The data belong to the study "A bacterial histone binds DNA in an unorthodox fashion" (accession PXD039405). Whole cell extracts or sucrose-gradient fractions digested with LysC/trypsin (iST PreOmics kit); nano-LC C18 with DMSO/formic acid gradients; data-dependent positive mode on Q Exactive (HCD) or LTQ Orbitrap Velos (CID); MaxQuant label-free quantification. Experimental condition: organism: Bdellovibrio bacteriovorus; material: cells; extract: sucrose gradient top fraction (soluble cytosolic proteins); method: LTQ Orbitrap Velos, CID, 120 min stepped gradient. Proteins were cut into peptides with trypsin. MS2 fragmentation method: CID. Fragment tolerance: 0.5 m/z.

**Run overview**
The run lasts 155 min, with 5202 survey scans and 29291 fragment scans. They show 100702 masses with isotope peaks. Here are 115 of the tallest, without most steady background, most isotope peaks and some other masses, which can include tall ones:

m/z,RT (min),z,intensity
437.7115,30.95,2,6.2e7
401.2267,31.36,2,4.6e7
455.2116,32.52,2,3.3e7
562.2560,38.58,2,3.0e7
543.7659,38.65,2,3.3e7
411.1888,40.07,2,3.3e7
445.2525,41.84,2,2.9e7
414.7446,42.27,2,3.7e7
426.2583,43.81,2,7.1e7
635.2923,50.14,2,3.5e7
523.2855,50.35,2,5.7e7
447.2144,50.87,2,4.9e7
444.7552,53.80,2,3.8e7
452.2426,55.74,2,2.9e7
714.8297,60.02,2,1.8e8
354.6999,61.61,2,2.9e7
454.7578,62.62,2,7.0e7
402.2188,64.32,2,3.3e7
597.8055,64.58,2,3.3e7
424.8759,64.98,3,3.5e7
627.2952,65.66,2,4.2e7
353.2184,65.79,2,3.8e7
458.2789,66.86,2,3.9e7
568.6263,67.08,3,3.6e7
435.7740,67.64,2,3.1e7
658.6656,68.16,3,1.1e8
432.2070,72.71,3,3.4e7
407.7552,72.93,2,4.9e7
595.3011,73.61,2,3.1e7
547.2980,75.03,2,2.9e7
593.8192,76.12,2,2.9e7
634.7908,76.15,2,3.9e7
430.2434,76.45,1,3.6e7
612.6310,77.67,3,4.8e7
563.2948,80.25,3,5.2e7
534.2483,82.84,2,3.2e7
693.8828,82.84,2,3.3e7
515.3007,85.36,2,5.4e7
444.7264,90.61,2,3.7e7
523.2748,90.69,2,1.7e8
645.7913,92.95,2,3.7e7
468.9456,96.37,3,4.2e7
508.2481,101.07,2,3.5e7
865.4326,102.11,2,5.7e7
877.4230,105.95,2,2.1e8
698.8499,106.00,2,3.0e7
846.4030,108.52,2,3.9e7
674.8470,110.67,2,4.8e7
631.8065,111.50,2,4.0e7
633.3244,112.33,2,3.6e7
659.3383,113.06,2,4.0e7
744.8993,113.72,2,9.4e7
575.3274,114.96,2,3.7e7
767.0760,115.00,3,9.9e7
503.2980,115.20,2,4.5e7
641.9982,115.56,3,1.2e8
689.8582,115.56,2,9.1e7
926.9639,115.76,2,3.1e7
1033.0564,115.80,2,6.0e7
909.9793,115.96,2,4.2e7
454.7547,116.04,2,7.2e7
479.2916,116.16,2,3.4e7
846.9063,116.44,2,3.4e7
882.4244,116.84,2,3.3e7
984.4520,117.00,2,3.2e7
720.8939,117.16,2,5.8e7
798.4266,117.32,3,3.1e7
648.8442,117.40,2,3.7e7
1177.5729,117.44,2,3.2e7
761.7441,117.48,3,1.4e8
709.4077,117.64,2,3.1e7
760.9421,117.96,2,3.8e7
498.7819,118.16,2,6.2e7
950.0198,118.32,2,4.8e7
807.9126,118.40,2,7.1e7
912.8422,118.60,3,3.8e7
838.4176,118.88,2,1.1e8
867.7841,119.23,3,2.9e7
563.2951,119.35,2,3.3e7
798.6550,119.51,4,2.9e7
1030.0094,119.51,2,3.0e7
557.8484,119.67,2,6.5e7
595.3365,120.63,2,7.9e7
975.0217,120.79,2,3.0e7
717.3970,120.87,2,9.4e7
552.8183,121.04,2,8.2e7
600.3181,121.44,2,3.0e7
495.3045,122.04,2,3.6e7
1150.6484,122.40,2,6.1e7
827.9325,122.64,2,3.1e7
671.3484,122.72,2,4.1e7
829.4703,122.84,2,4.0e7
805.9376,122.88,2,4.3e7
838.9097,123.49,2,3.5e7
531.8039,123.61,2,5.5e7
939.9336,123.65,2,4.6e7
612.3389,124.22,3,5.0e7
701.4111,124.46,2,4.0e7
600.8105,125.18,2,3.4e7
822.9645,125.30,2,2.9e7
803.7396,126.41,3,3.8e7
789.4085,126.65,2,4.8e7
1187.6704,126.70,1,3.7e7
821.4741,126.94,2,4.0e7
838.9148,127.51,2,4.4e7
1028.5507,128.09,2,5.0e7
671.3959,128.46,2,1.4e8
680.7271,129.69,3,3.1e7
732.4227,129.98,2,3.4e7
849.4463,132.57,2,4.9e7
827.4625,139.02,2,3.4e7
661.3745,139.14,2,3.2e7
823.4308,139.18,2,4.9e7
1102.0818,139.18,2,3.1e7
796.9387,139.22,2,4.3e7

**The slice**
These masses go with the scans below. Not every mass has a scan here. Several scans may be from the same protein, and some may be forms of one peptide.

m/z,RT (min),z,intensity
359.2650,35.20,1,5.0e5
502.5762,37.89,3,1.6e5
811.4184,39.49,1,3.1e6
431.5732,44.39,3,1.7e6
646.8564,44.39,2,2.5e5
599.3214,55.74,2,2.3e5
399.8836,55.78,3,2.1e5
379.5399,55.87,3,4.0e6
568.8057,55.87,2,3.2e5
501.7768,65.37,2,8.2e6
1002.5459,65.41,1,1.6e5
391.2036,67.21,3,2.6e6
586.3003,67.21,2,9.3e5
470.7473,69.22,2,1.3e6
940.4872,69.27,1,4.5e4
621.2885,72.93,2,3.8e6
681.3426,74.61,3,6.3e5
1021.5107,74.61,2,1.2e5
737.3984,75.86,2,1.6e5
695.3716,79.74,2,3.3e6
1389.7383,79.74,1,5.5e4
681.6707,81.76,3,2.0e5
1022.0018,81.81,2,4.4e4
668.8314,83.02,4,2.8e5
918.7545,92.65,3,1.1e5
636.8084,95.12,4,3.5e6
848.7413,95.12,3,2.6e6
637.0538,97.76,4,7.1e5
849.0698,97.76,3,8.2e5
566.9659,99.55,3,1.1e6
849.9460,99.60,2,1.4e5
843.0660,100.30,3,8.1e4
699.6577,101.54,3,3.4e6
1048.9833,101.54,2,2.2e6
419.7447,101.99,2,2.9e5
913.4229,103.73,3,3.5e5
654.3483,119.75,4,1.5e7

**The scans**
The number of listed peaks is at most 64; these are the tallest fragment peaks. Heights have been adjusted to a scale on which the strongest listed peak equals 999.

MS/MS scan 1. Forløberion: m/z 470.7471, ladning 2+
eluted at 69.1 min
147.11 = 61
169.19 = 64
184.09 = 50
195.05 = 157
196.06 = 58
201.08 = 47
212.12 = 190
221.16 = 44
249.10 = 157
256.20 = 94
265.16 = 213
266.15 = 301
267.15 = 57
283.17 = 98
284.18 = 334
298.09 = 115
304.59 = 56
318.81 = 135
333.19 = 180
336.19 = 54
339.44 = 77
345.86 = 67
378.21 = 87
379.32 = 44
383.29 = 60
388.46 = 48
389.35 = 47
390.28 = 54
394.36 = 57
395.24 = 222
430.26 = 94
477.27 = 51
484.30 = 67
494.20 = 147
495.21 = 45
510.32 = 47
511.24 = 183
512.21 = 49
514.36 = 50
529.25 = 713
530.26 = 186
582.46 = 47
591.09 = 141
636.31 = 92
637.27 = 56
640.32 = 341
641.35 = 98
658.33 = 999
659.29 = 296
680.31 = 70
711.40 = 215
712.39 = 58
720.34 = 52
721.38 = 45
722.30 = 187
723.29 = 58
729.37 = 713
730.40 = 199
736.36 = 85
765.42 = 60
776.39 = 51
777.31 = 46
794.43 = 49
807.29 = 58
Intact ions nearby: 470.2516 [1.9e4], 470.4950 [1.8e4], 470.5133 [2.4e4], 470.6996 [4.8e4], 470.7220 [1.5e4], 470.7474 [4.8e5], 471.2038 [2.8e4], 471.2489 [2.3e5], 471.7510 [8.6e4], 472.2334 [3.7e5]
Annotation:
m/z 147.11: y(1) +K
m/z 333.19: y(2) +W
m/z 430.26: y(3) +P
m/z 529.25: y(4) +V
m/z 658.33: y(5) +E
m/z 729.37: y(6) +A
m/z 212.12: b(2) +NP
m/z 283.17: b(3) +A
m/z 511.24: b(5) +EV
m/z 794.43: b(7) +PW
m/z 711.40: y(6)-H2O
m/z 195.05: b(2)-NH3
m/z 265.16: b(3)-H2O
m/z 266.15: b(3)-NH3
m/z 395.24: b(4)-NH3
m/z 494.20: b(5)-NH3
m/z 776.39: b(7)-H2O
m/z 184.09: a(2)
m/z 495.21: b(5)-NH3 M+1
m/z 530.26: y(4) M+1
m/z 659.29: y(5) M+1
m/z 730.40: y(6) M+1
Candidate: NPAEVPWK, very high, 99%
Source protein: Glyceraldehyde-3-phosphate dehydrogenase (gapdh, Q6MP20)

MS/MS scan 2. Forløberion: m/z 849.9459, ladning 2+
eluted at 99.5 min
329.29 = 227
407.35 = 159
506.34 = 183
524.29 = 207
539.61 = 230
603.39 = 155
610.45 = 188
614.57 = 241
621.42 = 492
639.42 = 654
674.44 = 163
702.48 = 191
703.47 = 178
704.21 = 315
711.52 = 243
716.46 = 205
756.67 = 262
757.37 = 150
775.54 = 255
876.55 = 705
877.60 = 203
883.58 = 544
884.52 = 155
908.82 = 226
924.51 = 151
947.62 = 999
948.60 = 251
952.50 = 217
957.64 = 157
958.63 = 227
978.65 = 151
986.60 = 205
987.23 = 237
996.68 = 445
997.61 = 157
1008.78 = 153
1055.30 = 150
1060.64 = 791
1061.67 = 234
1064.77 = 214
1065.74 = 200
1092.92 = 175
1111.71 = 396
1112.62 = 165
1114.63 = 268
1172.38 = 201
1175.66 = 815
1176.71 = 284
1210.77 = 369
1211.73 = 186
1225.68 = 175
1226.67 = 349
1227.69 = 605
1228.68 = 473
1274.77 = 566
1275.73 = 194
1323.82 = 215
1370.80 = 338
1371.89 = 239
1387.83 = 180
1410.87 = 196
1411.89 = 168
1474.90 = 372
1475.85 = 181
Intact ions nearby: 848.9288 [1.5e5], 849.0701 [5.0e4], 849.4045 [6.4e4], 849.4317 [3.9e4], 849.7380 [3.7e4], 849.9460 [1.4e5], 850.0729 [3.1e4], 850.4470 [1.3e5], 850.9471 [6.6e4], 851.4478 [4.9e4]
Annotation:
m/z 329.29: y(3) +GPR
m/z 674.44: y(6) +M[Oxidation]VV
m/z 775.54: y(7) +T
m/z 876.55: y(8) +T
m/z 947.62: y(9) +A
m/z 1060.64: y(10) +L
m/z 1175.66: y(11) +D
m/z 1274.77: y(12) +V
m/z 1387.83: y(13) +I
m/z 1474.90: y(14) +S
m/z 524.29: b(5)
m/z 639.42: b(6) +D
m/z 924.51: b(9) +LAT
m/z 1370.80: b(13)
m/z 407.35: b(4)-H2O
m/z 506.34: b(5)-H2O
m/z 621.42: b(6)-H2O
m/z 877.60: y(8) M+1
m/z 948.60: y(9) M+1
m/z 1061.67: y(10) M+1
m/z 1176.71: y(11) M+1
m/z 1275.73: y(12) M+1
m/z 1371.89: b(13) M+1
m/z 1475.85: y(14) M+1
Candidate: HSSIVDLATTM[Oxidation]VVGPR, very high, 99%
Source protein: Glyceraldehyde-3-phosphate dehydrogenase (gapdh, Q6MP20)

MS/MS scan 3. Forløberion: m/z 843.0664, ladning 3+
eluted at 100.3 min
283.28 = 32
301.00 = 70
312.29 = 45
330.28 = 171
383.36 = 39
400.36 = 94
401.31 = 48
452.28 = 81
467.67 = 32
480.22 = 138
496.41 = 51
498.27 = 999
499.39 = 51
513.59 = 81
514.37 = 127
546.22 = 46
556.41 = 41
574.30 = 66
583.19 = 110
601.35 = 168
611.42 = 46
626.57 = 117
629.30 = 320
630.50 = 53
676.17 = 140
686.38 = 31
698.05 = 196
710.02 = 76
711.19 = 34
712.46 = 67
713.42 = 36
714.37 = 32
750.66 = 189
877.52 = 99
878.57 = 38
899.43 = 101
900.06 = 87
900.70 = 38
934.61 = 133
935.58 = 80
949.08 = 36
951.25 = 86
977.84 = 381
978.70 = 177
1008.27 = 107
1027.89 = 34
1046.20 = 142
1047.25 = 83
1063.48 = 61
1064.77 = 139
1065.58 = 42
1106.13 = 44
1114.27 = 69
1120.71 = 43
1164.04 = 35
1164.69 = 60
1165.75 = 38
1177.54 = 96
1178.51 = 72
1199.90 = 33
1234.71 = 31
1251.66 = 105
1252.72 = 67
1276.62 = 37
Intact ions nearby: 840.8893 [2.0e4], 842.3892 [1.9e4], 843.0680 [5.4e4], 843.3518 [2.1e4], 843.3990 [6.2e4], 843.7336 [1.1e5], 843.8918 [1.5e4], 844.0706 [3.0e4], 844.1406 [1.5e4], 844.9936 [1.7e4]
Annotation:
m/z 400.36: y(4)
m/z 934.61: y(9)
m/z 1164.69: y(11) +TE
m/z 583.19: y(11)++
m/z 1251.66: y(12) +S
m/z 676.17: y(13)++ +V
m/z 899.43: y(17)++
m/z 949.08: y(18)++ +V
m/z 977.84: y(19)++ +G
m/z 1046.20: y(20)++ +H
m/z 698.05: y(20)+++
m/z 750.66: y(22)+++ +SA
m/z 574.30: b(5)
m/z 1177.54: b(11)
m/z 1276.62: b(12) +V
m/z 951.25: b(18)++
m/z 1008.27: b(19)++ +L
m/z 1064.77: b(20)++ +I
m/z 1114.27: b(21)++ +V
m/z 283.28: y(3)-H2O
m/z 383.36: y(4)-NH3
m/z 1234.71: y(12)-NH3
m/z 712.46: b(7)-H2O
m/z 626.57: y(6) or y(12)++
m/z 877.52: y(8) or b(8)
m/z 713.42: b(7)-H2O M+1
m/z 935.58: y(9) M+1
m/z 1165.75: y(11) M+1
m/z 1178.51: b(11) M+1
m/z 1252.72: y(12) M+1
Candidate: YDSAHGVFNADVSTEGHNLIVN[Ammonia-loss]GK, moderate, 70%
Source protein: Glyceraldehyde-3-phosphate dehydrogenase (gapdh, Q6MP20), if the peptide is right

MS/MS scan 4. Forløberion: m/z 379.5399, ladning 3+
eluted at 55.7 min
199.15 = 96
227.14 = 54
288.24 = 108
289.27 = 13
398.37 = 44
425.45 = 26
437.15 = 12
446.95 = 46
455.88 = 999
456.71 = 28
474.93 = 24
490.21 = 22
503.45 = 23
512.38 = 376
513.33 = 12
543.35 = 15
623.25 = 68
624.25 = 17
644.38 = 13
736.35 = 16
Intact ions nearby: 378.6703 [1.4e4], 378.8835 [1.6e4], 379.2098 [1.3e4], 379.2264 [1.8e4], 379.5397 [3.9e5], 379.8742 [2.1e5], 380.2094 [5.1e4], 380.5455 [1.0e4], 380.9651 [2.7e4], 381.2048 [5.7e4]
Annotation:
m/z 288.24: y(2) +LR
m/z 490.21: y(4) +SD
m/z 398.37: y(7)++ +APH
m/z 455.88: y(8)++ +D
m/z 512.38: y(9)++ +L
m/z 227.14: b(2) +IL
m/z 425.45: b(8)++
m/z 503.45: y(9)-H2O++
m/z 199.15: a(2)
Candidate: ILDAPHSDLR, very high, 99%
Source protein: Glyceraldehyde-3-phosphate dehydrogenase (gapdh, Q6MP20)

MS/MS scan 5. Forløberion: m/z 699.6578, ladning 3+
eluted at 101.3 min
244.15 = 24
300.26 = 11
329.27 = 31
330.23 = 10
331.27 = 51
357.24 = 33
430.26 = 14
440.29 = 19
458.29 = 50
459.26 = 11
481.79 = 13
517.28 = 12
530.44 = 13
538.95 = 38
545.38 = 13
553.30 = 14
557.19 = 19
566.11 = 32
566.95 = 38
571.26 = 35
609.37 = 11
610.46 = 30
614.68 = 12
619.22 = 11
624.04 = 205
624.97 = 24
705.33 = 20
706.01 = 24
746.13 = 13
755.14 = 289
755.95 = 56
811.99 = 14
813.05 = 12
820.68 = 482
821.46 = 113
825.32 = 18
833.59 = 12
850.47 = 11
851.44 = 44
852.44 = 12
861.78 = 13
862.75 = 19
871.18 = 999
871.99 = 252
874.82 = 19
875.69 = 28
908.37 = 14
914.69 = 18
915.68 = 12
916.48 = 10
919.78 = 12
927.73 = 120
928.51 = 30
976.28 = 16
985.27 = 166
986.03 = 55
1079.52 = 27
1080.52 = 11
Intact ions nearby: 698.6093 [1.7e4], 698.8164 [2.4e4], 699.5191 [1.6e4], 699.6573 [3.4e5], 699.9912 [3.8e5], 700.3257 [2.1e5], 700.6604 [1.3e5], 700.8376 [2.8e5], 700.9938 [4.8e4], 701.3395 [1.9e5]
Annotation:
m/z 331.27: y(3) +PSK
m/z 538.95: y(9)++
m/z 624.04: y(11)++ +GI
m/z 705.33: y(12)++ +Y
m/z 755.14: y(13)++ +V
m/z 820.68: y(14)++ +M
m/z 871.18: y(15)++ +T
m/z 927.73: y(16)++ +I
m/z 985.27: y(17)++ +D
m/z 244.15: b(3) +GAD
m/z 357.24: b(4) +I
m/z 458.29: b(5) +T
m/z 851.44: b(8) +MVY
m/z 571.26: b(6)-H2O
m/z 329.27: a(4)
m/z 459.26: b(5) M+1
m/z 852.44: b(8) M+1
Candidate: GADITMVYGINHESYDPSK, low, 50% / GADLTMVYGINHESYDPSK, low, 50%
I/L variants: identical fragment masses.
Source protein: Glyceraldehyde-3-phosphate dehydrogenase (gapdh, Q6MP20)

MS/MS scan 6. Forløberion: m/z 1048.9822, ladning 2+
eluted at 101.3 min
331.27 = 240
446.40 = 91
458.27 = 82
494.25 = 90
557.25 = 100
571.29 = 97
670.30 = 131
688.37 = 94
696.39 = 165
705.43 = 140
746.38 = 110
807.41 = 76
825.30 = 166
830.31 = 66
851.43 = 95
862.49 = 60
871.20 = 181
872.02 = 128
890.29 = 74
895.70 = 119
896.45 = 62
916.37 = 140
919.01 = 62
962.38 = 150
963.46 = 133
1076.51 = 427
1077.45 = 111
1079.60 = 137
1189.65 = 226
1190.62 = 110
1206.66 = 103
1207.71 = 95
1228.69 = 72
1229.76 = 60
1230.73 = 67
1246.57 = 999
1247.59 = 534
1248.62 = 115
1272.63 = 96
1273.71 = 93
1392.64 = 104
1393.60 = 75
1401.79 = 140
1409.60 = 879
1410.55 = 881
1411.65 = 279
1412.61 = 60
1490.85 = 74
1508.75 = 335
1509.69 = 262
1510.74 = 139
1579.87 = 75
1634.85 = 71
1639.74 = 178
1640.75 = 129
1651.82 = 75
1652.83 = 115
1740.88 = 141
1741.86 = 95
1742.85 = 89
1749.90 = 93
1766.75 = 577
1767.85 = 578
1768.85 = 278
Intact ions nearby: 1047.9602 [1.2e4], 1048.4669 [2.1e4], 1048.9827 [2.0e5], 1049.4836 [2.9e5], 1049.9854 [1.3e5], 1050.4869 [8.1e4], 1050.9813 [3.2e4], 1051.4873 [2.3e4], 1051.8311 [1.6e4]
Annotation:
m/z 331.27: y(3) +PSK
m/z 446.40: y(4) +D
m/z 696.39: y(6) +SY
m/z 825.30: y(7) +E
m/z 962.38: y(8) +H
m/z 1076.51: y(9) +N
m/z 1189.65: y(10) +I
m/z 1246.57: y(11) +G
m/z 1409.60: y(12) +Y
m/z 705.43: y(12)++
m/z 1508.75: y(13) +V
m/z 1639.74: y(14) +M
m/z 1740.88: y(15) +T
m/z 871.20: y(15)++
m/z 458.27: b(5)
m/z 688.37: b(7) +MV
m/z 851.43: b(8) +Y
m/z 1272.63: b(12)
m/z 1401.79: b(13) +E
m/z 1651.82: b(15) +SY
m/z 1766.75: b(16) +D
m/z 807.41: y(7)-H2O
m/z 1228.69: y(11)-H2O
m/z 1392.64: y(12)-NH3
m/z 1490.85: y(13)-H2O
m/z 571.29: b(6)-H2O
m/z 670.30: b(7)-H2O
m/z 1634.85: b(15)-NH3
m/z 1077.45: y(9) M+1
m/z 1190.62: y(10) M+1
m/z 1229.76: y(11)-H2O M+1
m/z 1247.59: y(11) M+1
m/z 1273.71: b(12) M+1
m/z 1393.60: y(12)-NH3 M+1
m/z 1410.55: y(12) M+1
m/z 1509.69: y(13) M+1
m/z 1640.75: y(14) M+1
m/z 1741.86: y(15) M+1
m/z 1767.85: b(16) M+1
Candidate: GADITMVYGINHESYDPSK, low, 50% / GADLTMVYGINHESYDPSK, low, 50%
I/L variants: identical fragment masses.
Source protein: Glyceraldehyde-3-phosphate dehydrogenase (gapdh, Q6MP20)

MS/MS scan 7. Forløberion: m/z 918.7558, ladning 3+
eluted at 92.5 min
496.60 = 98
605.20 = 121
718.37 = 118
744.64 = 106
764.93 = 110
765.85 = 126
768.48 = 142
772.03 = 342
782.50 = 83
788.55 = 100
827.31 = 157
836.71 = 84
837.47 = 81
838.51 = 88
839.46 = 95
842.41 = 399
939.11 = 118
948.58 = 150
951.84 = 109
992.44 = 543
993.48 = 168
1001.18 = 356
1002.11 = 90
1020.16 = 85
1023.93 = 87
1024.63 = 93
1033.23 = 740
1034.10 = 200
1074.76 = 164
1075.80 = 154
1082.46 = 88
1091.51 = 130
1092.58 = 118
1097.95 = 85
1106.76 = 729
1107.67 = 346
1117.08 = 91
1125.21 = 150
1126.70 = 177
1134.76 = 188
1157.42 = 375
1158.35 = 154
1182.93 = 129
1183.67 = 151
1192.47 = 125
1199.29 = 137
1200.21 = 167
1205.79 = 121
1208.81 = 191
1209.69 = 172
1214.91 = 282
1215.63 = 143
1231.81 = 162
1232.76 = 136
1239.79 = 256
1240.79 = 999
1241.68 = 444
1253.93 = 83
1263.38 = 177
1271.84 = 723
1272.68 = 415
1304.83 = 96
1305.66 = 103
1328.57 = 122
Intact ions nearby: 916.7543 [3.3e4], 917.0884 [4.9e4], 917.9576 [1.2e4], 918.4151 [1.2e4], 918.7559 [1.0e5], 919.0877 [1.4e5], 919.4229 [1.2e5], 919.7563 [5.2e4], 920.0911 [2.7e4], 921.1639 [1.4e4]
Annotation:
m/z 605.20: y(5)
m/z 768.48: y(6) +Y
m/z 992.44: y(8) +HS
m/z 1091.51: y(9) +V
m/z 1192.47: y(10) +T
m/z 1033.23: y(18)++
m/z 1106.76: y(19)++ +F
m/z 1157.42: y(20)++ +T
m/z 772.03: y(20)+++
m/z 1214.91: y(21)++ +D
m/z 1271.84: y(22)++ +N
m/z 1328.57: y(23)++ +L
m/z 1183.67: b(11)
m/z 1240.79: b(22)++
m/z 1304.83: b(23)++ +Q
m/z 993.48: y(8) M+1
Candidate: VLNDTFGIEHGTM[Oxidation]MTVHSYTNDQK, low, 55% / VLNDTFGIEHGTMM[Oxidation]TVHSYTNDQK, very low, 25% / VLNESFGIEHGTM[Oxidation]MTVHSYTNDQK, very low, 15%
Source protein: Glyceraldehyde-3-phosphate dehydrogenase (gapdh, Q6MP20), if the peptide is right

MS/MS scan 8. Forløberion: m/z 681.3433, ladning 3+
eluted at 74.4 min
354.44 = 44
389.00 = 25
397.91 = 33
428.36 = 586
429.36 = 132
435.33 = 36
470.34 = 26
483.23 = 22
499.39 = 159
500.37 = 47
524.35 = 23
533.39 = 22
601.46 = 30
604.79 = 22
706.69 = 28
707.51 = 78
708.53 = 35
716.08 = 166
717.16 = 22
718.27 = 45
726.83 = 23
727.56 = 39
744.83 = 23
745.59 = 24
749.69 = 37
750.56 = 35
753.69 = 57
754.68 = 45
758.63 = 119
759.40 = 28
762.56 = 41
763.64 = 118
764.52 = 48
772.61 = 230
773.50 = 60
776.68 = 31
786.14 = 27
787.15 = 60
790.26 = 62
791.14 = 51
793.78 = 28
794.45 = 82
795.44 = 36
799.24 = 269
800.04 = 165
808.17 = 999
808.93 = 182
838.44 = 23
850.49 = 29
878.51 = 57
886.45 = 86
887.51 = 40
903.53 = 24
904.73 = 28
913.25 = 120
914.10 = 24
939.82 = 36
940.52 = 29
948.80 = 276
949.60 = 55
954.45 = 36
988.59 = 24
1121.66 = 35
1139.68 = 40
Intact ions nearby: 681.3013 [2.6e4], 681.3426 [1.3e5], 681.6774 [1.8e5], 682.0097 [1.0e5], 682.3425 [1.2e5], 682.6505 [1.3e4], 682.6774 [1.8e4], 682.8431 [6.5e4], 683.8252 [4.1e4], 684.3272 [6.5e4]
Annotation:
m/z 428.36: y(4)
m/z 499.39: y(5) +A
m/z 886.45: y(8) +NC[Carbamidomethyl]L
m/z 903.53: y(17)++
m/z 435.33: b(4)
m/z 707.51: b(7) +SNA
m/z 794.45: b(8) +S
m/z 954.45: b(9) +C[Carbamidomethyl]
m/z 716.08: b(13)++
m/z 808.17: b(15)++ +LA
m/z 913.25: b(17)++ +PL
m/z 948.80: b(18)++ +A
m/z 763.64: b(14)-H2O++
m/z 772.61: b(14)++ or y(7)
m/z 799.24: b(15)-H2O++ or b(15)-NH3++
m/z 429.36: y(4) M+1
m/z 500.37: y(5) M+1
m/z 708.53: b(7) M+1
m/z 887.51: y(8) M+1
Candidate: HVVVSNASC[Carbamidomethyl]TTNC[Carbamidomethyl]LAPLAK, very high, 99%
Source protein: Glyceraldehyde-3-phosphate dehydrogenase (gapdh, Q6MP20)

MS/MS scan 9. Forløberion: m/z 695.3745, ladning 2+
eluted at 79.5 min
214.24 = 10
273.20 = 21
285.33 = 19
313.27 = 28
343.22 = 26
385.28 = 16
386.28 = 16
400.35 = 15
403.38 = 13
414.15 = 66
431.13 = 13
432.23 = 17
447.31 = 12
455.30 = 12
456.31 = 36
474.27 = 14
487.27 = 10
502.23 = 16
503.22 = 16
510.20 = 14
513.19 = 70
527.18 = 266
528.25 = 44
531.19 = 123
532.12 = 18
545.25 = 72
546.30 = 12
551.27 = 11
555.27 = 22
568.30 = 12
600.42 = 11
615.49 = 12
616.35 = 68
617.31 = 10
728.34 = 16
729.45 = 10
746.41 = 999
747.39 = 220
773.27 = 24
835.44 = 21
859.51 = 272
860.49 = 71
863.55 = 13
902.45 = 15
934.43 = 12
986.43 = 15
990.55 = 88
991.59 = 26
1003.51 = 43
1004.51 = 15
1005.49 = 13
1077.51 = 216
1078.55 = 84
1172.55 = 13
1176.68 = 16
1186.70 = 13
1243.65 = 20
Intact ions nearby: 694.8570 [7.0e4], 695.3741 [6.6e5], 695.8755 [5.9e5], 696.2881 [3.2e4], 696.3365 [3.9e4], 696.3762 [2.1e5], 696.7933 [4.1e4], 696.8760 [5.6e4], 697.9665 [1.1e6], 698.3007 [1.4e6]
Annotation:
m/z 447.31: y(5)
m/z 746.41: y(8) +PTT
m/z 859.51: y(9) +I
m/z 990.55: y(10) +M
m/z 1077.51: y(11) +S
m/z 313.27: b(4)
m/z 531.19: b(6) +SM
m/z 1243.65: b(14)
m/z 513.19: b(6)-H2O
m/z 616.35: a(7)
m/z 532.12: b(6) M+1
m/z 747.39: y(8) M+1
m/z 860.49: y(9) M+1
m/z 991.59: y(10) M+1
m/z 1078.55: y(11) M+1
Candidate: AAAVSMIPTTTGAAK, very high, 99%
Source protein: Glyceraldehyde-3-phosphate dehydrogenase (gapdh, Q6MP20)

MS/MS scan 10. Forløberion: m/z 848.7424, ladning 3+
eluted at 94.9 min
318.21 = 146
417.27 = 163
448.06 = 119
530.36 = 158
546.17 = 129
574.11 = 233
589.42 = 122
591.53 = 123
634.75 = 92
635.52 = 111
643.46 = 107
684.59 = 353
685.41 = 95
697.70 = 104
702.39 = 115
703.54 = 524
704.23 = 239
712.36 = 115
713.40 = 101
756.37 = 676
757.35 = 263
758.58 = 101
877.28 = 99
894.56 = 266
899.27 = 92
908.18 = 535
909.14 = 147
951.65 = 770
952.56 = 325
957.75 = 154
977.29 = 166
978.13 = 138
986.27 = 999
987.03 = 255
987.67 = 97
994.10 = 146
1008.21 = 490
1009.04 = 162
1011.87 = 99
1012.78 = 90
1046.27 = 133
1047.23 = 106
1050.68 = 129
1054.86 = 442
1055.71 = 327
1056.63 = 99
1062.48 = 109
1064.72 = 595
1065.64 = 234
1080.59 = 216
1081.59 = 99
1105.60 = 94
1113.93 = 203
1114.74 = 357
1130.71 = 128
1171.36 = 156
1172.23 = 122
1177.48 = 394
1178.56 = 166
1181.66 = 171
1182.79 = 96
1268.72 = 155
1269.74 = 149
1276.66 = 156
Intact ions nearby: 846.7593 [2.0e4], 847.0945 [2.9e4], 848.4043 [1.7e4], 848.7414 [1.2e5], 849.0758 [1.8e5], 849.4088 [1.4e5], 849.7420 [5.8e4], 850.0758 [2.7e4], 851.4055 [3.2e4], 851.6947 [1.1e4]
Annotation:
m/z 318.21: y(3) +NGK
m/z 417.27: y(4) +V
m/z 530.36: y(5) +I
m/z 643.46: y(6) +L
m/z 894.56: y(8) +HN
m/z 1080.59: y(10) +EG
m/z 1181.66: y(11) +T
m/z 591.53: y(11)++
m/z 1268.72: y(12) +S
m/z 684.59: y(13)++ +V
m/z 908.18: y(17)++
m/z 957.75: y(18)++ +V
m/z 986.27: y(19)++ +G
m/z 1054.86: y(20)++ +H
m/z 703.54: y(20)+++
m/z 756.37: y(22)+++ +SA
m/z 1062.48: b(10)
m/z 1177.48: b(11) +D
m/z 589.42: b(11)++
m/z 1276.66: b(12) +V
m/z 1008.21: b(19)++
m/z 1064.72: b(20)++ +I
m/z 1171.36: b(22)++ +VN
m/z 712.36: b(7)-H2O
m/z 702.39: a(7)
m/z 634.75: y(12)++ or b(18)+++
m/z 951.65: y(9) or b(18)++
m/z 1081.59: y(10) M+1
m/z 1178.56: b(11) M+1
m/z 1182.79: y(11) M+1
m/z 1269.74: y(12) M+1
Candidate: YDSAHGVFNADVSTEGHNLIVNGK, very high, 99%
Source protein: Glyceraldehyde-3-phosphate dehydrogenase (gapdh, Q6MP20)

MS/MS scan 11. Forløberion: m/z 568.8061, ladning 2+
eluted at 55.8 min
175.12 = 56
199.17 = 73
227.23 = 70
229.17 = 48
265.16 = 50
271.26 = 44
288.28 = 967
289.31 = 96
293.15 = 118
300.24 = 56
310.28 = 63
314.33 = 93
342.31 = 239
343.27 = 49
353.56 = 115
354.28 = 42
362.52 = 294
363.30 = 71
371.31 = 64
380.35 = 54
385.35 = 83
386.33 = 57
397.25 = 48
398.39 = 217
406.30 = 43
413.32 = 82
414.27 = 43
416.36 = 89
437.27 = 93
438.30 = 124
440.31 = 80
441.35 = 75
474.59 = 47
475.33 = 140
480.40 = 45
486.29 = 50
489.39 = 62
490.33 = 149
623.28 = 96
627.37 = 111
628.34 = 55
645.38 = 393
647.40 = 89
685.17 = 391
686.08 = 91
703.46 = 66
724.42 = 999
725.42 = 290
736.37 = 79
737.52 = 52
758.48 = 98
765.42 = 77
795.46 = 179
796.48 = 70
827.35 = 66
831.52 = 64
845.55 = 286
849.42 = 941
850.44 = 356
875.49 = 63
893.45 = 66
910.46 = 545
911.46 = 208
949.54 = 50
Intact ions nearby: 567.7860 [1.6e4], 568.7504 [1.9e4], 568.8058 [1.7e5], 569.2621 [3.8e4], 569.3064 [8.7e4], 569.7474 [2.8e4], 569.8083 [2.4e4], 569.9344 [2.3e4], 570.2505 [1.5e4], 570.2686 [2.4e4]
The same neutral mass as scan 4, at another charge and at about the same time. Recurring here: that scan's b(2), y(2), y(4) and y(7)++.
Annotation:
m/z 175.12: y(1) +R
m/z 288.28: y(2) +L
m/z 490.33: y(4) +SD
m/z 627.37: y(5) +H
m/z 724.42: y(6) +P
m/z 795.46: y(7) +A
m/z 398.39: y(7)++
m/z 910.46: y(8) +D
m/z 227.23: b(2) +IL
m/z 342.31: b(3) +D
m/z 413.32: b(4) +A
m/z 647.40: b(6) +PH
m/z 849.42: b(8) +SD
m/z 271.26: y(2)-NH3
m/z 893.45: y(8)-NH3
m/z 831.52: b(8)-H2O
m/z 199.17: a(2)
m/z 314.33: a(3) or y(5)++
m/z 385.35: a(4) or y(3)-H2O
m/z 628.34: y(5) M+1
m/z 725.42: y(6) M+1
m/z 796.48: y(7) M+1
m/z 850.44: b(8) M+1
m/z 911.46: y(8) M+1
Candidate: ILDAPHSDLR, very high, 99%
Source protein: Glyceraldehyde-3-phosphate dehydrogenase (gapdh, Q6MP20)

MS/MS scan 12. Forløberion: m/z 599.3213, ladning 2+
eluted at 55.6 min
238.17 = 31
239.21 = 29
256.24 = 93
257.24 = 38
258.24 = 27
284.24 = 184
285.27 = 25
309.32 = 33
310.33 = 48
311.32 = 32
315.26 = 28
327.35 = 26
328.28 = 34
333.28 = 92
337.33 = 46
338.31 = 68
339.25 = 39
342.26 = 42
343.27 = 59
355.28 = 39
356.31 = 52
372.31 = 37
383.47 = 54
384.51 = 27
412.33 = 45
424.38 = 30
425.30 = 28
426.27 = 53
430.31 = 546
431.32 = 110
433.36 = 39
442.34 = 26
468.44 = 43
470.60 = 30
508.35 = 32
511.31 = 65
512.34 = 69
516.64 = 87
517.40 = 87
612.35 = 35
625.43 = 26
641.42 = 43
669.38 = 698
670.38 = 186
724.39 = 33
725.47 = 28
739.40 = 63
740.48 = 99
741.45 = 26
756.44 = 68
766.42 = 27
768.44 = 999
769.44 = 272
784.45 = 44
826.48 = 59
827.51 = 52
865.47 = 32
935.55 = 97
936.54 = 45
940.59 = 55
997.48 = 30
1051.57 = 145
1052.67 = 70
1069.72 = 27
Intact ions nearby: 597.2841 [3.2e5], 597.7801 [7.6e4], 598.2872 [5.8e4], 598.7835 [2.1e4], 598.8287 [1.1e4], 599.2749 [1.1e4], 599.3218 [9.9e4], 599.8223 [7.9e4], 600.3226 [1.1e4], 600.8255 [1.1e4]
Against scan 1, this peptide measures about 257.15 Da heavier. Recurring here: that scan's y(2) and y(3). Moved by the same mass: scan 1's b(5) to 768.44 (b(7) here), b(7) to 1051.57 (b(9) here).
Annotation:
m/z 333.28: y(2) +WK
m/z 430.31: y(3) +P
m/z 826.48: y(7)
m/z 940.59: y(8) +N
m/z 258.24: b(2) +TR
m/z 372.31: b(3) +N
m/z 669.38: b(6) +PAE
m/z 768.44: b(7) +V
m/z 865.47: b(8) +P
m/z 1051.57: b(9) +W
m/z 315.26: y(2)-H2O
m/z 412.33: y(3)-H2O
m/z 511.31: y(4)-H2O
m/z 355.28: b(3)-NH3
m/z 740.48: a(7)
m/z 431.32: y(3) M+1
m/z 670.38: b(6) M+1
m/z 769.44: b(7) M+1
m/z 1052.67: b(9) M+1
Candidate: TRNPAEVPWK, very high, 98%
Source protein: Glyceraldehyde-3-phosphate dehydrogenase (gapdh, Q6MP20)

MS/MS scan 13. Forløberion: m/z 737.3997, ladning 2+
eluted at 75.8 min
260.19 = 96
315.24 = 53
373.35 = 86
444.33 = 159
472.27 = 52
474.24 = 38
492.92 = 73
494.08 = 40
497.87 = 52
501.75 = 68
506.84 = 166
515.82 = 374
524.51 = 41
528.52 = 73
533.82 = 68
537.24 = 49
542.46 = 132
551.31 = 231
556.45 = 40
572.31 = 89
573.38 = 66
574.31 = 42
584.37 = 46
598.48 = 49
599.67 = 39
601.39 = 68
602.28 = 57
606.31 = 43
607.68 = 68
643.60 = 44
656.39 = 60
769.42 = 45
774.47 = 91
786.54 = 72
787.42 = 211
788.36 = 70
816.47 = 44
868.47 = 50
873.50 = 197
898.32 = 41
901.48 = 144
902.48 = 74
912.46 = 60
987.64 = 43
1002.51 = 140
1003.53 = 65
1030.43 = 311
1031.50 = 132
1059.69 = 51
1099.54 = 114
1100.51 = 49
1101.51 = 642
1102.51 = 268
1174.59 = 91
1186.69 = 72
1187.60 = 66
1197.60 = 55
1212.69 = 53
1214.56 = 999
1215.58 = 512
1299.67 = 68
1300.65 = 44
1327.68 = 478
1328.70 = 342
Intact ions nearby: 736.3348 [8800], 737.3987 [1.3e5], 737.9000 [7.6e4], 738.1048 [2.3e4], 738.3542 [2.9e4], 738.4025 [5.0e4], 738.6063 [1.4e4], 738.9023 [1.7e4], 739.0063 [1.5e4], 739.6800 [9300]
Annotation:
m/z 260.19: y(2) +IK
m/z 373.35: y(3) +L
m/z 444.33: y(4) +A
m/z 786.54: y(7) +VNE
m/z 873.50: y(8) +S
m/z 1002.51: y(9) +E
m/z 501.75: y(9)++
m/z 472.27: b(4)
m/z 601.39: b(5) +E
m/z 787.42: b(7) +SV
m/z 901.48: b(8) +N
m/z 1030.43: b(9) +E
m/z 515.82: b(9)++
m/z 1101.51: b(10) +A
m/z 551.31: b(10)++
m/z 1214.56: b(11) +L
m/z 1327.68: b(12) +I
m/z 584.37: b(5)-NH3
m/z 506.84: b(9)-H2O++
m/z 1197.60: b(11)-NH3
m/z 1186.69: a(11)
m/z 1299.67: a(12)
m/z 788.36: b(7) M+1
m/z 902.48: b(8) M+1
m/z 1003.53: y(9) M+1
m/z 1031.50: b(9) M+1
m/z 1102.51: b(10) M+1
m/z 1215.58: b(11) M+1
m/z 1328.70: b(12) M+1
Candidate: DVTRESVNEALIK, very high, 98%
Source protein: Glyceraldehyde-3-phosphate dehydrogenase (gapdh, Q6MP20)

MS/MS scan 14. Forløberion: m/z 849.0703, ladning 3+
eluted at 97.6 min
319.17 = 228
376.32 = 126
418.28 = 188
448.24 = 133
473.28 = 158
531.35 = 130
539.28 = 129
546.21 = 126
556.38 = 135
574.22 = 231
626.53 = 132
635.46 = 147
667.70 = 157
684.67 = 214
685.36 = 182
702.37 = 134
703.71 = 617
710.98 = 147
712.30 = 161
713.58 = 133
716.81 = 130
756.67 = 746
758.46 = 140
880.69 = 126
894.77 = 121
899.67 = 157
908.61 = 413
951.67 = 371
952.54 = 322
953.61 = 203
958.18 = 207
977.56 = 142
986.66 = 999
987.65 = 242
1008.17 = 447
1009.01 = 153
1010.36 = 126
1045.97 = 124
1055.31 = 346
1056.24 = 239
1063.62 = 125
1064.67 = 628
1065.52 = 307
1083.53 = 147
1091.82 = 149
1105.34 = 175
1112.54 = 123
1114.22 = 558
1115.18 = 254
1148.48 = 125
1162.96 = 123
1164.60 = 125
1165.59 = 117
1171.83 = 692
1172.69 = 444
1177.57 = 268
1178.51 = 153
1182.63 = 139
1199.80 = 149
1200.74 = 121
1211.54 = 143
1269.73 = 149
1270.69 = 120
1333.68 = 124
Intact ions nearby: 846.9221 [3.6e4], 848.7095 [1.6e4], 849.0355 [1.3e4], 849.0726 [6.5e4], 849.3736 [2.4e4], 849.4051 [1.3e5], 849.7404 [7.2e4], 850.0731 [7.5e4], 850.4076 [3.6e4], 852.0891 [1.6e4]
Compared with scan 10, the neutral mass is about 0.98 Da heavier. Recurring here: that scan's b(20)++, b(22)++, y(17)++, y(18)++, y(19)++, y(20)++, y(20)+++ and y(22)+++.
Annotation:
m/z 319.17: y(3) +N[Deamidated]GK
m/z 418.28: y(4) +V
m/z 531.35: y(5) +I
m/z 758.46: y(7) +NL
m/z 448.24: y(8)++ +H
m/z 952.54: y(9) +G
m/z 1182.63: y(11) +TE
m/z 1269.73: y(12) +S
m/z 635.46: y(12)++
m/z 685.36: y(13)++ +V
m/z 908.61: y(17)++
m/z 958.18: y(18)++ +V
m/z 986.66: y(19)++ +G
m/z 1055.31: y(20)++ +H
m/z 703.71: y(20)+++
m/z 756.67: y(22)+++ +SA
m/z 574.22: b(5)
m/z 1177.57: b(11)
m/z 951.67: b(18)++
m/z 1008.17: b(19)++ +L
m/z 1064.67: b(20)++ +I
m/z 1114.22: b(21)++ +V
m/z 1171.83: b(22)++ +N[Deamidated]
m/z 1164.60: y(11)-H2O
m/z 712.30: b(7)-H2O
m/z 546.21: a(5)
m/z 702.37: a(7)
m/z 953.61: y(9) M+1
m/z 1178.51: b(11) M+1
m/z 1270.69: y(12) M+1
Candidate: YDSAHGVFNADVSTEGHNLIVN[Deamidated]GK, high, 95%
Source protein: Glyceraldehyde-3-phosphate dehydrogenase (gapdh, Q6MP20)

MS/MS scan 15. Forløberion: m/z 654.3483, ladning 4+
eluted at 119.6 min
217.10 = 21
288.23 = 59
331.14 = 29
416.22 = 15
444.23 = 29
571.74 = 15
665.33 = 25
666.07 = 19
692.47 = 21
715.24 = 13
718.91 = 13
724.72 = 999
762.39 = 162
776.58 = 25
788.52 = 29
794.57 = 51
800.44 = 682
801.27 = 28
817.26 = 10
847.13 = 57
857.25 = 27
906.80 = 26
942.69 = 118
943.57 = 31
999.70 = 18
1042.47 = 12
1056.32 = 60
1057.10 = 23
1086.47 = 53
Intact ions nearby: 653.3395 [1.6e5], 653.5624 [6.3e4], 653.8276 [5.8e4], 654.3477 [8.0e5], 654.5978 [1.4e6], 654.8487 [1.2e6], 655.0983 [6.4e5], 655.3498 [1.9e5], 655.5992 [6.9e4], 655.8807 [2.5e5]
Annotation: no assignments
Candidate: not identified

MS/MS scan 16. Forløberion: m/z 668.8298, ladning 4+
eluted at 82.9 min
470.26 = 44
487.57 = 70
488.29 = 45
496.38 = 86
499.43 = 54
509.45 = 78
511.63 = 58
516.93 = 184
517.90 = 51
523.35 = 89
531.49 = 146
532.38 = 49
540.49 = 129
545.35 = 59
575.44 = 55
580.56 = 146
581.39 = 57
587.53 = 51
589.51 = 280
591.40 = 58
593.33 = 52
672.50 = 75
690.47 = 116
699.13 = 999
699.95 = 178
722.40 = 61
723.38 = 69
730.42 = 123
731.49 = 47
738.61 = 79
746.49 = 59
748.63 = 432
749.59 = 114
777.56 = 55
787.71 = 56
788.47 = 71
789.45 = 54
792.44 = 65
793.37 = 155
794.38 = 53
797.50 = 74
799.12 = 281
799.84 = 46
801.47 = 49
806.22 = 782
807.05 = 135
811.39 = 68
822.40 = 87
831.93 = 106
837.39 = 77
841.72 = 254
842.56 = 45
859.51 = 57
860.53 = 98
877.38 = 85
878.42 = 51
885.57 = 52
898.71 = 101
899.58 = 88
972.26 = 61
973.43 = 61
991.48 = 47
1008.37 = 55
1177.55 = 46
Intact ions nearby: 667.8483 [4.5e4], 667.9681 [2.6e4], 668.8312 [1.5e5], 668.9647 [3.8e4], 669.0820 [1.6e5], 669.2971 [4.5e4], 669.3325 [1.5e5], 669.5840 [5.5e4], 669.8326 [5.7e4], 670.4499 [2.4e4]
Compared with scan 10, this peptide measures about 128.08 Da heavier. Recurring here: scan 10's b(11) and b(11)++. Moved by the same mass, divided by the ion's charge: scan 10's y(4) to 545.35 (y(5) here), y(13)++ to 748.63 (y(14)++ here), y(22)+++ to 799.12 (y(23)+++ here).
Annotation:
m/z 545.35: y(5)
m/z 885.57: y(8) +NLI
m/z 540.49: y(10)++ +GH
m/z 699.13: y(13)++ +STE
m/z 748.63: y(14)++ +V
m/z 806.22: y(15)++ +D
m/z 841.72: y(16)++ +A
m/z 898.71: y(17)++ +N
m/z 799.12: y(23)+++
m/z 730.42: b(7)
m/z 877.38: b(8) +F
m/z 991.48: b(9) +N
m/z 496.38: b(9)++
m/z 1177.55: b(11) +AD
m/z 589.51: b(11)++
m/z 973.43: b(9)-H2O
m/z 731.49: b(7) M+1
m/z 878.42: b(8) M+1
Candidate: YDSAHGVFNADVSTEGHNLIVNGKK, very high, 99%
Source protein: Glyceraldehyde-3-phosphate dehydrogenase (gapdh, Q6MP20)

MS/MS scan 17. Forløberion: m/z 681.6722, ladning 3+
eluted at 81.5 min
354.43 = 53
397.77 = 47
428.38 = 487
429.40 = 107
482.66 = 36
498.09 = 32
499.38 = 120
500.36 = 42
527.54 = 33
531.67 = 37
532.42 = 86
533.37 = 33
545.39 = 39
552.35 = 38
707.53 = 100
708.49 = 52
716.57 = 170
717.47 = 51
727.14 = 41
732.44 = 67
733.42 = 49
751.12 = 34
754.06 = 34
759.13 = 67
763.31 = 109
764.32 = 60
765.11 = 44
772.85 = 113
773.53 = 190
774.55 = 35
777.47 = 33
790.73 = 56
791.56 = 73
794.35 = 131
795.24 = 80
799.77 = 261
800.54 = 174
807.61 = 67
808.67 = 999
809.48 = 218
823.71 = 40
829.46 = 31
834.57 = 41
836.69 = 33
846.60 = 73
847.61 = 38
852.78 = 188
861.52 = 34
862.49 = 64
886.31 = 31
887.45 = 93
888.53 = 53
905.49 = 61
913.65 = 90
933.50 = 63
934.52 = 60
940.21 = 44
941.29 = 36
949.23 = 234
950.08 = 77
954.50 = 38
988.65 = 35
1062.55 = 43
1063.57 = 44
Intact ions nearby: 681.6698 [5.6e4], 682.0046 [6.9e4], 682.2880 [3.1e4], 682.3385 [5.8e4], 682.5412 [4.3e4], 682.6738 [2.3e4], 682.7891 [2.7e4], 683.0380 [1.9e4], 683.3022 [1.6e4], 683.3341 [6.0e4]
Compared with scan 8, the neutral mass is about 0.99 Da heavier. Shared peaks include that scan's b(8), b(9), b(13)++, b(17)++, b(18)++, y(4) and y(5).
Annotation:
m/z 428.38: y(4)
m/z 499.38: y(5) +A
m/z 887.45: y(8) +N[Deamidated]C[Carbamidomethyl]L
m/z 988.65: y(9) +T
m/z 545.39: y(10)++ +T
m/z 794.35: b(8)
m/z 954.50: b(9) +C[Carbamidomethyl]
m/z 716.57: b(13)++
m/z 772.85: b(14)++ +L
m/z 808.67: b(15)++ +A
m/z 913.65: b(17)++ +PL
m/z 949.23: b(18)++ +A
m/z 777.47: b(8)-NH3
m/z 707.53: b(7) or b(13)-H2O++
m/z 799.77: b(15)-H2O++ or b(15)-NH3++
m/z 429.40: y(4) M+1
m/z 500.36: y(5) M+1
m/z 795.24: b(8) M+1
m/z 888.53: y(8) M+1
Candidate: HVVVSNASC[Carbamidomethyl]TTN[Deamidated]C[Carbamidomethyl]LAPLAK, high, 85%
Source protein: Glyceraldehyde-3-phosphate dehydrogenase (gapdh, Q6MP20)

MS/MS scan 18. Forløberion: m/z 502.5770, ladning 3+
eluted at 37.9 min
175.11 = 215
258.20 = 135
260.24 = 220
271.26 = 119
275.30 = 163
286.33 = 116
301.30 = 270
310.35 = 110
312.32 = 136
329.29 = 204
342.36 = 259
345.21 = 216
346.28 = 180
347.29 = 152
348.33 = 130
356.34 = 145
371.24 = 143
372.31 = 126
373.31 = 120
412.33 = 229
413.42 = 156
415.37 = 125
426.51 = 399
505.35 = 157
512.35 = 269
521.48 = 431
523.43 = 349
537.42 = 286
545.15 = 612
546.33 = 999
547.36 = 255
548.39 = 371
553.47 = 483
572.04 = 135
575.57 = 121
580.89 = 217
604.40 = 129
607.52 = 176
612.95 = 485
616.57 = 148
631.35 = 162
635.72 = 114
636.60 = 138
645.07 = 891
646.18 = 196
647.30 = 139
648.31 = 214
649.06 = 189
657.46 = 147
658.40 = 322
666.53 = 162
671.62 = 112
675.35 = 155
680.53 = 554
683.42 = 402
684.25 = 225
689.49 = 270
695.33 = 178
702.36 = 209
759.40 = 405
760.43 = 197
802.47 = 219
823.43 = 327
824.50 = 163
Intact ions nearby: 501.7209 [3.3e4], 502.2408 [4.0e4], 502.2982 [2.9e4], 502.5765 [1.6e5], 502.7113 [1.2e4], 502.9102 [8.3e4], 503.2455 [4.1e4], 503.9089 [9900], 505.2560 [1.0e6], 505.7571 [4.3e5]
Annotation:
m/z 275.30: y(3) +GAK
m/z 546.33: y(6) +ISA
m/z 683.42: y(7) +H
m/z 342.36: y(7)++
m/z 553.47: y(10)++ +FM[Oxidation]Q
m/z 675.35: y(12)++ +ED
m/z 286.33: b(2) +RE
m/z 548.39: b(4) +DF
m/z 695.33: b(5) +M[Oxidation]
m/z 823.43: b(6) +Q
m/z 412.33: b(6)++
m/z 537.42: b(8)++ +HI
m/z 580.89: b(9)++ +S
m/z 616.57: b(10)++ +A
m/z 645.07: b(11)++ +G
m/z 680.53: b(12)++ +A
m/z 258.20: a(2) or y(3)-NH3
m/z 547.36: y(6) M+1
m/z 684.25: y(7) M+1
m/z 824.50: b(6) M+1
Candidate: REDFM[Oxidation]QHISAGAK, very high, 99%
Source protein: Glyceraldehyde-3-phosphate dehydrogenase (gapdh, Q6MP20)

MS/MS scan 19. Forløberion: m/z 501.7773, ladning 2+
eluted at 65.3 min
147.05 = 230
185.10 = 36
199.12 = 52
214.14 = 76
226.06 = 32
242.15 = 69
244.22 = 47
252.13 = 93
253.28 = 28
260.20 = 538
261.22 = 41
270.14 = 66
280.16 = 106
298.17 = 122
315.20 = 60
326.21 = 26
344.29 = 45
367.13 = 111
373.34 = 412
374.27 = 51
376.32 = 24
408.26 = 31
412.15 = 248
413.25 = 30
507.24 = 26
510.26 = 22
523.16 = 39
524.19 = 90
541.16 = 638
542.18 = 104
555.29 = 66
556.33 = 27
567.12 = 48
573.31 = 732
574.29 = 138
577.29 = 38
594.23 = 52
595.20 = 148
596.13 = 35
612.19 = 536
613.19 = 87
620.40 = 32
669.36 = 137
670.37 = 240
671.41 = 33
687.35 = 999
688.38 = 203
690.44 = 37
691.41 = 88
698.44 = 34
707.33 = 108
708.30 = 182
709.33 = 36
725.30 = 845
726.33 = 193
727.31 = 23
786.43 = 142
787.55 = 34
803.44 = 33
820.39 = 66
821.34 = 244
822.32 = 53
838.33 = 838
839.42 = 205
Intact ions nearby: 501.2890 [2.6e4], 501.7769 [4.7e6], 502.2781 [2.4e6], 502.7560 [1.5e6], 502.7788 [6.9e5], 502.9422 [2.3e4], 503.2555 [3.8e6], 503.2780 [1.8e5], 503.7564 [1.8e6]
Compared with scan 13, this peptide measures about 471.24 Da lighter. Recurring here: that scan's y(2), y(3) and y(7).
Annotation:
m/z 147.05: y(1) +K
m/z 260.20: y(2) +I
m/z 373.34: y(3) +L
m/z 573.31: y(5) +EA
m/z 687.35: y(6) +N
m/z 344.29: y(6)++
m/z 786.43: y(7) +V
m/z 242.15: y(2)-H2O
m/z 555.29: y(5)-H2O
m/z 669.36: y(6)-H2O
m/z 670.37: y(6)-NH3
m/z 199.12: b(2)-H2O
m/z 298.17: b(3)-H2O
m/z 412.15: b(4)-H2O
m/z 541.16: b(5)-H2O
m/z 612.19: b(6)-H2O
m/z 725.30: b(7)-H2O
m/z 838.33: b(8)-H2O
m/z 374.27: y(3) M+1
m/z 574.29: y(5) M+1
m/z 671.41: y(6)-NH3 M+1
m/z 688.38: y(6) M+1
m/z 787.55: y(7) M+1
Candidate: ESVNEALIK, very high, 99%
Source protein: Glyceraldehyde-3-phosphate dehydrogenase (gapdh, Q6MP20)

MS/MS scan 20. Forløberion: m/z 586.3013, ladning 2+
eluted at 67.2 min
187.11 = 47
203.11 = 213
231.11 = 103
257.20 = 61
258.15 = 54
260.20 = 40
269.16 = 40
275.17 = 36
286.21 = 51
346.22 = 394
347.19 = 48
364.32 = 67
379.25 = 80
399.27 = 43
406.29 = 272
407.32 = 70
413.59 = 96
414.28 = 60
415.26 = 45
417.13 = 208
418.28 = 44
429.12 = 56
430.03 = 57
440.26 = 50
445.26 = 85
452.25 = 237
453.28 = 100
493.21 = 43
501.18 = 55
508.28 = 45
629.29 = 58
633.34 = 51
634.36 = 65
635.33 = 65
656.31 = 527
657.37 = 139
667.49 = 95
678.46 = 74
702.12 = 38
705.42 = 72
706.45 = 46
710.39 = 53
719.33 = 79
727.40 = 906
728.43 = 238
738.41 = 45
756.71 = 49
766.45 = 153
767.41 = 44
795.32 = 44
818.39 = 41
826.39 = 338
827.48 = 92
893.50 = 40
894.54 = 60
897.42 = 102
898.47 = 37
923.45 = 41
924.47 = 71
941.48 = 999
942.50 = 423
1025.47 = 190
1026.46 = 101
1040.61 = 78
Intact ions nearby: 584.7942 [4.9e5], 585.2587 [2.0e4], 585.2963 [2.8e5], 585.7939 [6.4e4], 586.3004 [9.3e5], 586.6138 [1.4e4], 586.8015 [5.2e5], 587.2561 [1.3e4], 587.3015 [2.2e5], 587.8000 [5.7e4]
Annotation:
m/z 275.17: y(2) +QK
m/z 406.29: y(3) +M
m/z 656.31: y(5) +LH
m/z 727.40: y(6) +A
m/z 364.32: y(6)++
m/z 826.39: y(7) +V
m/z 413.59: y(7)++
m/z 941.48: y(8) +D
m/z 1040.61: y(9) +V
m/z 231.11: b(2) +MV
m/z 346.22: b(3) +D
m/z 445.26: b(4) +V
m/z 629.29: b(6) +AL
m/z 766.45: b(7) +H
m/z 897.42: b(8) +M
m/z 1025.47: b(9) +Q
m/z 257.20: y(2)-H2O
m/z 710.39: y(6)-NH3
m/z 923.45: y(8)-H2O
m/z 924.47: y(8)-NH3
m/z 203.11: a(2)
m/z 417.13: a(4)
m/z 738.41: a(7)
m/z 407.32: y(3) M+1
m/z 657.37: y(5) M+1
m/z 728.43: y(6) M+1
m/z 767.41: b(7) M+1
m/z 827.48: y(7) M+1
m/z 898.47: b(8) M+1
m/z 942.50: y(8) M+1
m/z 1026.46: b(9) M+1
Candidate: MVDVALHMQK, very high, 99%
Source protein: Glyceraldehyde-3-phosphate dehydrogenase (gapdh, Q6MP20)

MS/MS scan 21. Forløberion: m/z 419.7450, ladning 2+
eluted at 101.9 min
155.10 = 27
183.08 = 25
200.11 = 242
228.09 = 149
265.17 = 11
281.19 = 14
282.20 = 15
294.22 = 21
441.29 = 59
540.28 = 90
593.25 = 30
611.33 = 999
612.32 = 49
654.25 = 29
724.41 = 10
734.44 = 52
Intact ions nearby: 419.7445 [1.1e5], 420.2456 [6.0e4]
Annotation:
m/z 294.22: y(2) +FK
m/z 441.29: y(3) +F
m/z 540.28: y(4) +V
m/z 611.33: y(5) +A
m/z 724.41: y(6) +I
m/z 228.09: b(2) +NI
m/z 593.25: y(5)-H2O
m/z 281.19: b(3)-H2O
m/z 282.20: b(3)-NH3
m/z 200.11: a(2)
m/z 612.32: y(5) M+1
Candidate: NIAVFFK, very high, 99%
Source protein: Uncharacterized protein (Bd3641, Q6MHB0)

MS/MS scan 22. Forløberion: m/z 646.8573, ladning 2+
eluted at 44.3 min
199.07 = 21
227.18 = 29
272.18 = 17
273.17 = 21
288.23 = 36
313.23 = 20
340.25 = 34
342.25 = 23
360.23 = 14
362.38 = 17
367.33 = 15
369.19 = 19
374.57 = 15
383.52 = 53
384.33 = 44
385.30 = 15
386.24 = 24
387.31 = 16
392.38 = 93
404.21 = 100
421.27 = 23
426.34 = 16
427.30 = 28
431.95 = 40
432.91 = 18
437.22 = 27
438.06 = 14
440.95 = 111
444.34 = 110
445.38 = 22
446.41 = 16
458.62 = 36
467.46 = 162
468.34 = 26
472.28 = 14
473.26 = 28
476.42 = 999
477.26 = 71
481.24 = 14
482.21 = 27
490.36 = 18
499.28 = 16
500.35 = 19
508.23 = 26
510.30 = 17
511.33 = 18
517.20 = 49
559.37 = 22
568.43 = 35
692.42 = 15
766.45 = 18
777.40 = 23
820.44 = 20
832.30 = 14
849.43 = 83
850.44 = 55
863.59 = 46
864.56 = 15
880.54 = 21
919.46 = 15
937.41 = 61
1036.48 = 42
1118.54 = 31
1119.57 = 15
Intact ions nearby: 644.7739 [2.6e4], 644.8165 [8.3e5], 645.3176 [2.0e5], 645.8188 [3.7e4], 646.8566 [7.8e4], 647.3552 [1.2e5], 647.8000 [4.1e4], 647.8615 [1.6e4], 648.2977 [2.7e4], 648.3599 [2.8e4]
Against scan 4, this peptide measures about 156.10 Da heavier. Recurring here: that scan's b(2). Moved by the same mass, divided by the ion's charge: scan 4's y(2) to 444.34 (y(3) here), y(7)++ to 476.42 (y(8)++ here).
Annotation:
m/z 444.34: y(3) +LRR
m/z 559.37: y(4) +D
m/z 392.38: y(6)++ +HS
m/z 880.54: y(7) +P
m/z 440.95: y(7)++
m/z 476.42: y(8)++ +A
m/z 227.18: b(2) +IL
m/z 342.25: b(3) +D
m/z 849.43: b(8)
m/z 1118.54: b(10) +LR
m/z 427.30: y(3)-NH3
m/z 863.59: y(7)-NH3
m/z 467.46: y(8)-H2O++
m/z 199.07: a(2)
m/z 445.38: y(3) M+1
m/z 850.44: b(8) M+1
m/z 864.56: y(7)-NH3 M+1
m/z 1119.57: b(10) M+1
Candidate: ILDAPHSDLRR, very high, 99%
Source protein: Glyceraldehyde-3-phosphate dehydrogenase (gapdh, Q6MP20)

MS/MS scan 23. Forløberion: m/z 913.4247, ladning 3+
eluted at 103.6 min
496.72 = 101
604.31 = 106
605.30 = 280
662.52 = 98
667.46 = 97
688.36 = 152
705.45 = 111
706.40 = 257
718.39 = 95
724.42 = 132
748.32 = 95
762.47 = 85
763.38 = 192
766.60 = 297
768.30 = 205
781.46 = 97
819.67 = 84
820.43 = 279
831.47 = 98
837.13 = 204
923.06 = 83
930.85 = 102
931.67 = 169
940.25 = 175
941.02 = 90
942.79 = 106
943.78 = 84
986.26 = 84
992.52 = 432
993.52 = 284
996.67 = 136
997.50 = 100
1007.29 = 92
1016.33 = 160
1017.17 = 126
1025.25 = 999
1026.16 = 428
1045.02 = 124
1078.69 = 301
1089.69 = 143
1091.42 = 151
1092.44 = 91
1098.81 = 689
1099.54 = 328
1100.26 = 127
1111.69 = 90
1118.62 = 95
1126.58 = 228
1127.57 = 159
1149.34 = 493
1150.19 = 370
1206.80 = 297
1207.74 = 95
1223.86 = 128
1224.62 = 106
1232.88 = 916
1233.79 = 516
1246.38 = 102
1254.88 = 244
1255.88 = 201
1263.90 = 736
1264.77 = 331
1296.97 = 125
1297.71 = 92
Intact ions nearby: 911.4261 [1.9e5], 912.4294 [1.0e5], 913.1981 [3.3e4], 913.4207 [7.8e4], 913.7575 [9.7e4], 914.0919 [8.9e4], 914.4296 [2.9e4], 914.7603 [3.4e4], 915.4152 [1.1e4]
Annotation:
m/z 605.30: y(5)
m/z 768.30: y(6) +Y
m/z 992.52: y(8) +HS
m/z 1091.42: y(9) +V
m/z 940.25: y(16)++
m/z 996.67: y(17)++ +I
m/z 1025.25: y(18)++ +G
m/z 1098.81: y(19)++ +F
m/z 1149.34: y(20)++ +T
m/z 1206.80: y(21)++ +D
m/z 1263.90: y(22)++ +N
m/z 1126.58: b(10)
m/z 942.79: b(17)++
m/z 986.26: b(18)++ +S
m/z 1232.88: b(22)++
m/z 1296.97: b(23)++ +Q
m/z 993.52: y(8) M+1
m/z 1092.44: y(9) M+1
m/z 1127.57: b(10) M+1
Candidate: VLNDTFGIEHGTMMTVHSYTNDQK, moderate, 80% / VLNESFGIEHGTMMTVHSYTNDQK, very low, 20%
More than one sequence is compatible with the scan.
Source protein: Glyceraldehyde-3-phosphate dehydrogenase (gapdh, Q6MP20), if the peptide is right

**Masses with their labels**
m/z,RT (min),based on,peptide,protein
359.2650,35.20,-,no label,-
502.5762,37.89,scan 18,REDFM[Oxidation]QHISAGAK,gapdh
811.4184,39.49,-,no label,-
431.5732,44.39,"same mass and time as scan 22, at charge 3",ILDAPHSDLRR,gapdh
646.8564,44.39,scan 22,ILDAPHSDLRR,gapdh
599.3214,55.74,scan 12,TRNPAEVPWK,gapdh
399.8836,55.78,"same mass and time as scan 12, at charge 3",TRNPAEVPWK,gapdh
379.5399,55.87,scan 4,ILDAPHSDLR,gapdh
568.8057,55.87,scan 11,ILDAPHSDLR,gapdh
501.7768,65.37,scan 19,ESVNEALIK,gapdh
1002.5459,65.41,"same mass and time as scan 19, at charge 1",ESVNEALIK,gapdh
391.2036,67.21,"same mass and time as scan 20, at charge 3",MVDVALHMQK,gapdh
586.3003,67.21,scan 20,MVDVALHMQK,gapdh
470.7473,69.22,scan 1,NPAEVPWK,gapdh
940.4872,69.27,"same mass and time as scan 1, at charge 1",NPAEVPWK,gapdh
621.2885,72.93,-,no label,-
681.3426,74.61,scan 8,HVVVSNASC[Carbamidomethyl]TTNC[Carbamidomethyl]LAPLAK,gapdh
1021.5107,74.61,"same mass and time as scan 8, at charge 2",HVVVSNASC[Carbamidomethyl]TTNC[Carbamidomethyl]LAPLAK,gapdh
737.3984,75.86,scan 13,DVTRESVNEALIK,gapdh
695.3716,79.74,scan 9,AAAVSMIPTTTGAAK,gapdh
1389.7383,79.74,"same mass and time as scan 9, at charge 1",AAAVSMIPTTTGAAK,gapdh
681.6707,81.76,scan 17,HVVVSNASC[Carbamidomethyl]TTN[Deamidated]C[Carbamidomethyl]LAPLAK,gapdh
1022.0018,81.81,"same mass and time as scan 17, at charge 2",HVVVSNASC[Carbamidomethyl]TTN[Deamidated]C[Carbamidomethyl]LAPLAK,gapdh
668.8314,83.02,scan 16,YDSAHGVFNADVSTEGHNLIVNGKK,gapdh
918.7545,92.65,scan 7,VLNDTFGIEHGTM[Oxidation]MTVHSYTNDQK (uncertain),"gapdh, if the peptide is right"
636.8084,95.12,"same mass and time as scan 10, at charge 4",YDSAHGVFNADVSTEGHNLIVNGK,gapdh
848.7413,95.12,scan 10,YDSAHGVFNADVSTEGHNLIVNGK,gapdh
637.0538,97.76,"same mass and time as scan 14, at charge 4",YDSAHGVFNADVSTEGHNLIVN[Deamidated]GK,gapdh
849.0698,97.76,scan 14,YDSAHGVFNADVSTEGHNLIVN[Deamidated]GK,gapdh
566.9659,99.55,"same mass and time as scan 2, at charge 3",HSSIVDLATTM[Oxidation]VVGPR,gapdh
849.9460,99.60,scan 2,HSSIVDLATTM[Oxidation]VVGPR,gapdh
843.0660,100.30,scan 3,YDSAHGVFNADVSTEGHNLIVN[Ammonia-loss]GK (uncertain),"gapdh, if the peptide is right"
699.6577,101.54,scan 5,GADITMVYGINHESYDPSK (I or L uncertain),gapdh
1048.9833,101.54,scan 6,GADITMVYGINHESYDPSK (I or L uncertain),gapdh
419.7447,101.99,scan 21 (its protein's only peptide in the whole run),NIAVFFK,Uncharacterized protein (Q6MHB0) (rests on one peptide)
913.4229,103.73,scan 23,VLNDTFGIEHGTMMTVHSYTNDQK (uncertain),"gapdh, if the peptide is right"
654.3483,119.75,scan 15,no label,-

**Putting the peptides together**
- Scans 1, 2, 4, 5, 6, 8, 9, 10, 11, 12, 13, 14, 16, 17, 18, 19, 20 and 22: 14 peptides of Glyceraldehyde-3-phosphate dehydrogenase (gapdh, Q6MP20). These scans cover residues 46-70, 76-85, 102-114, 125-162, 187-197, 200-214, 251-263, 290-305 and 323-332 of its 335 residues. Scans 3, 7 and 23 may belong here too.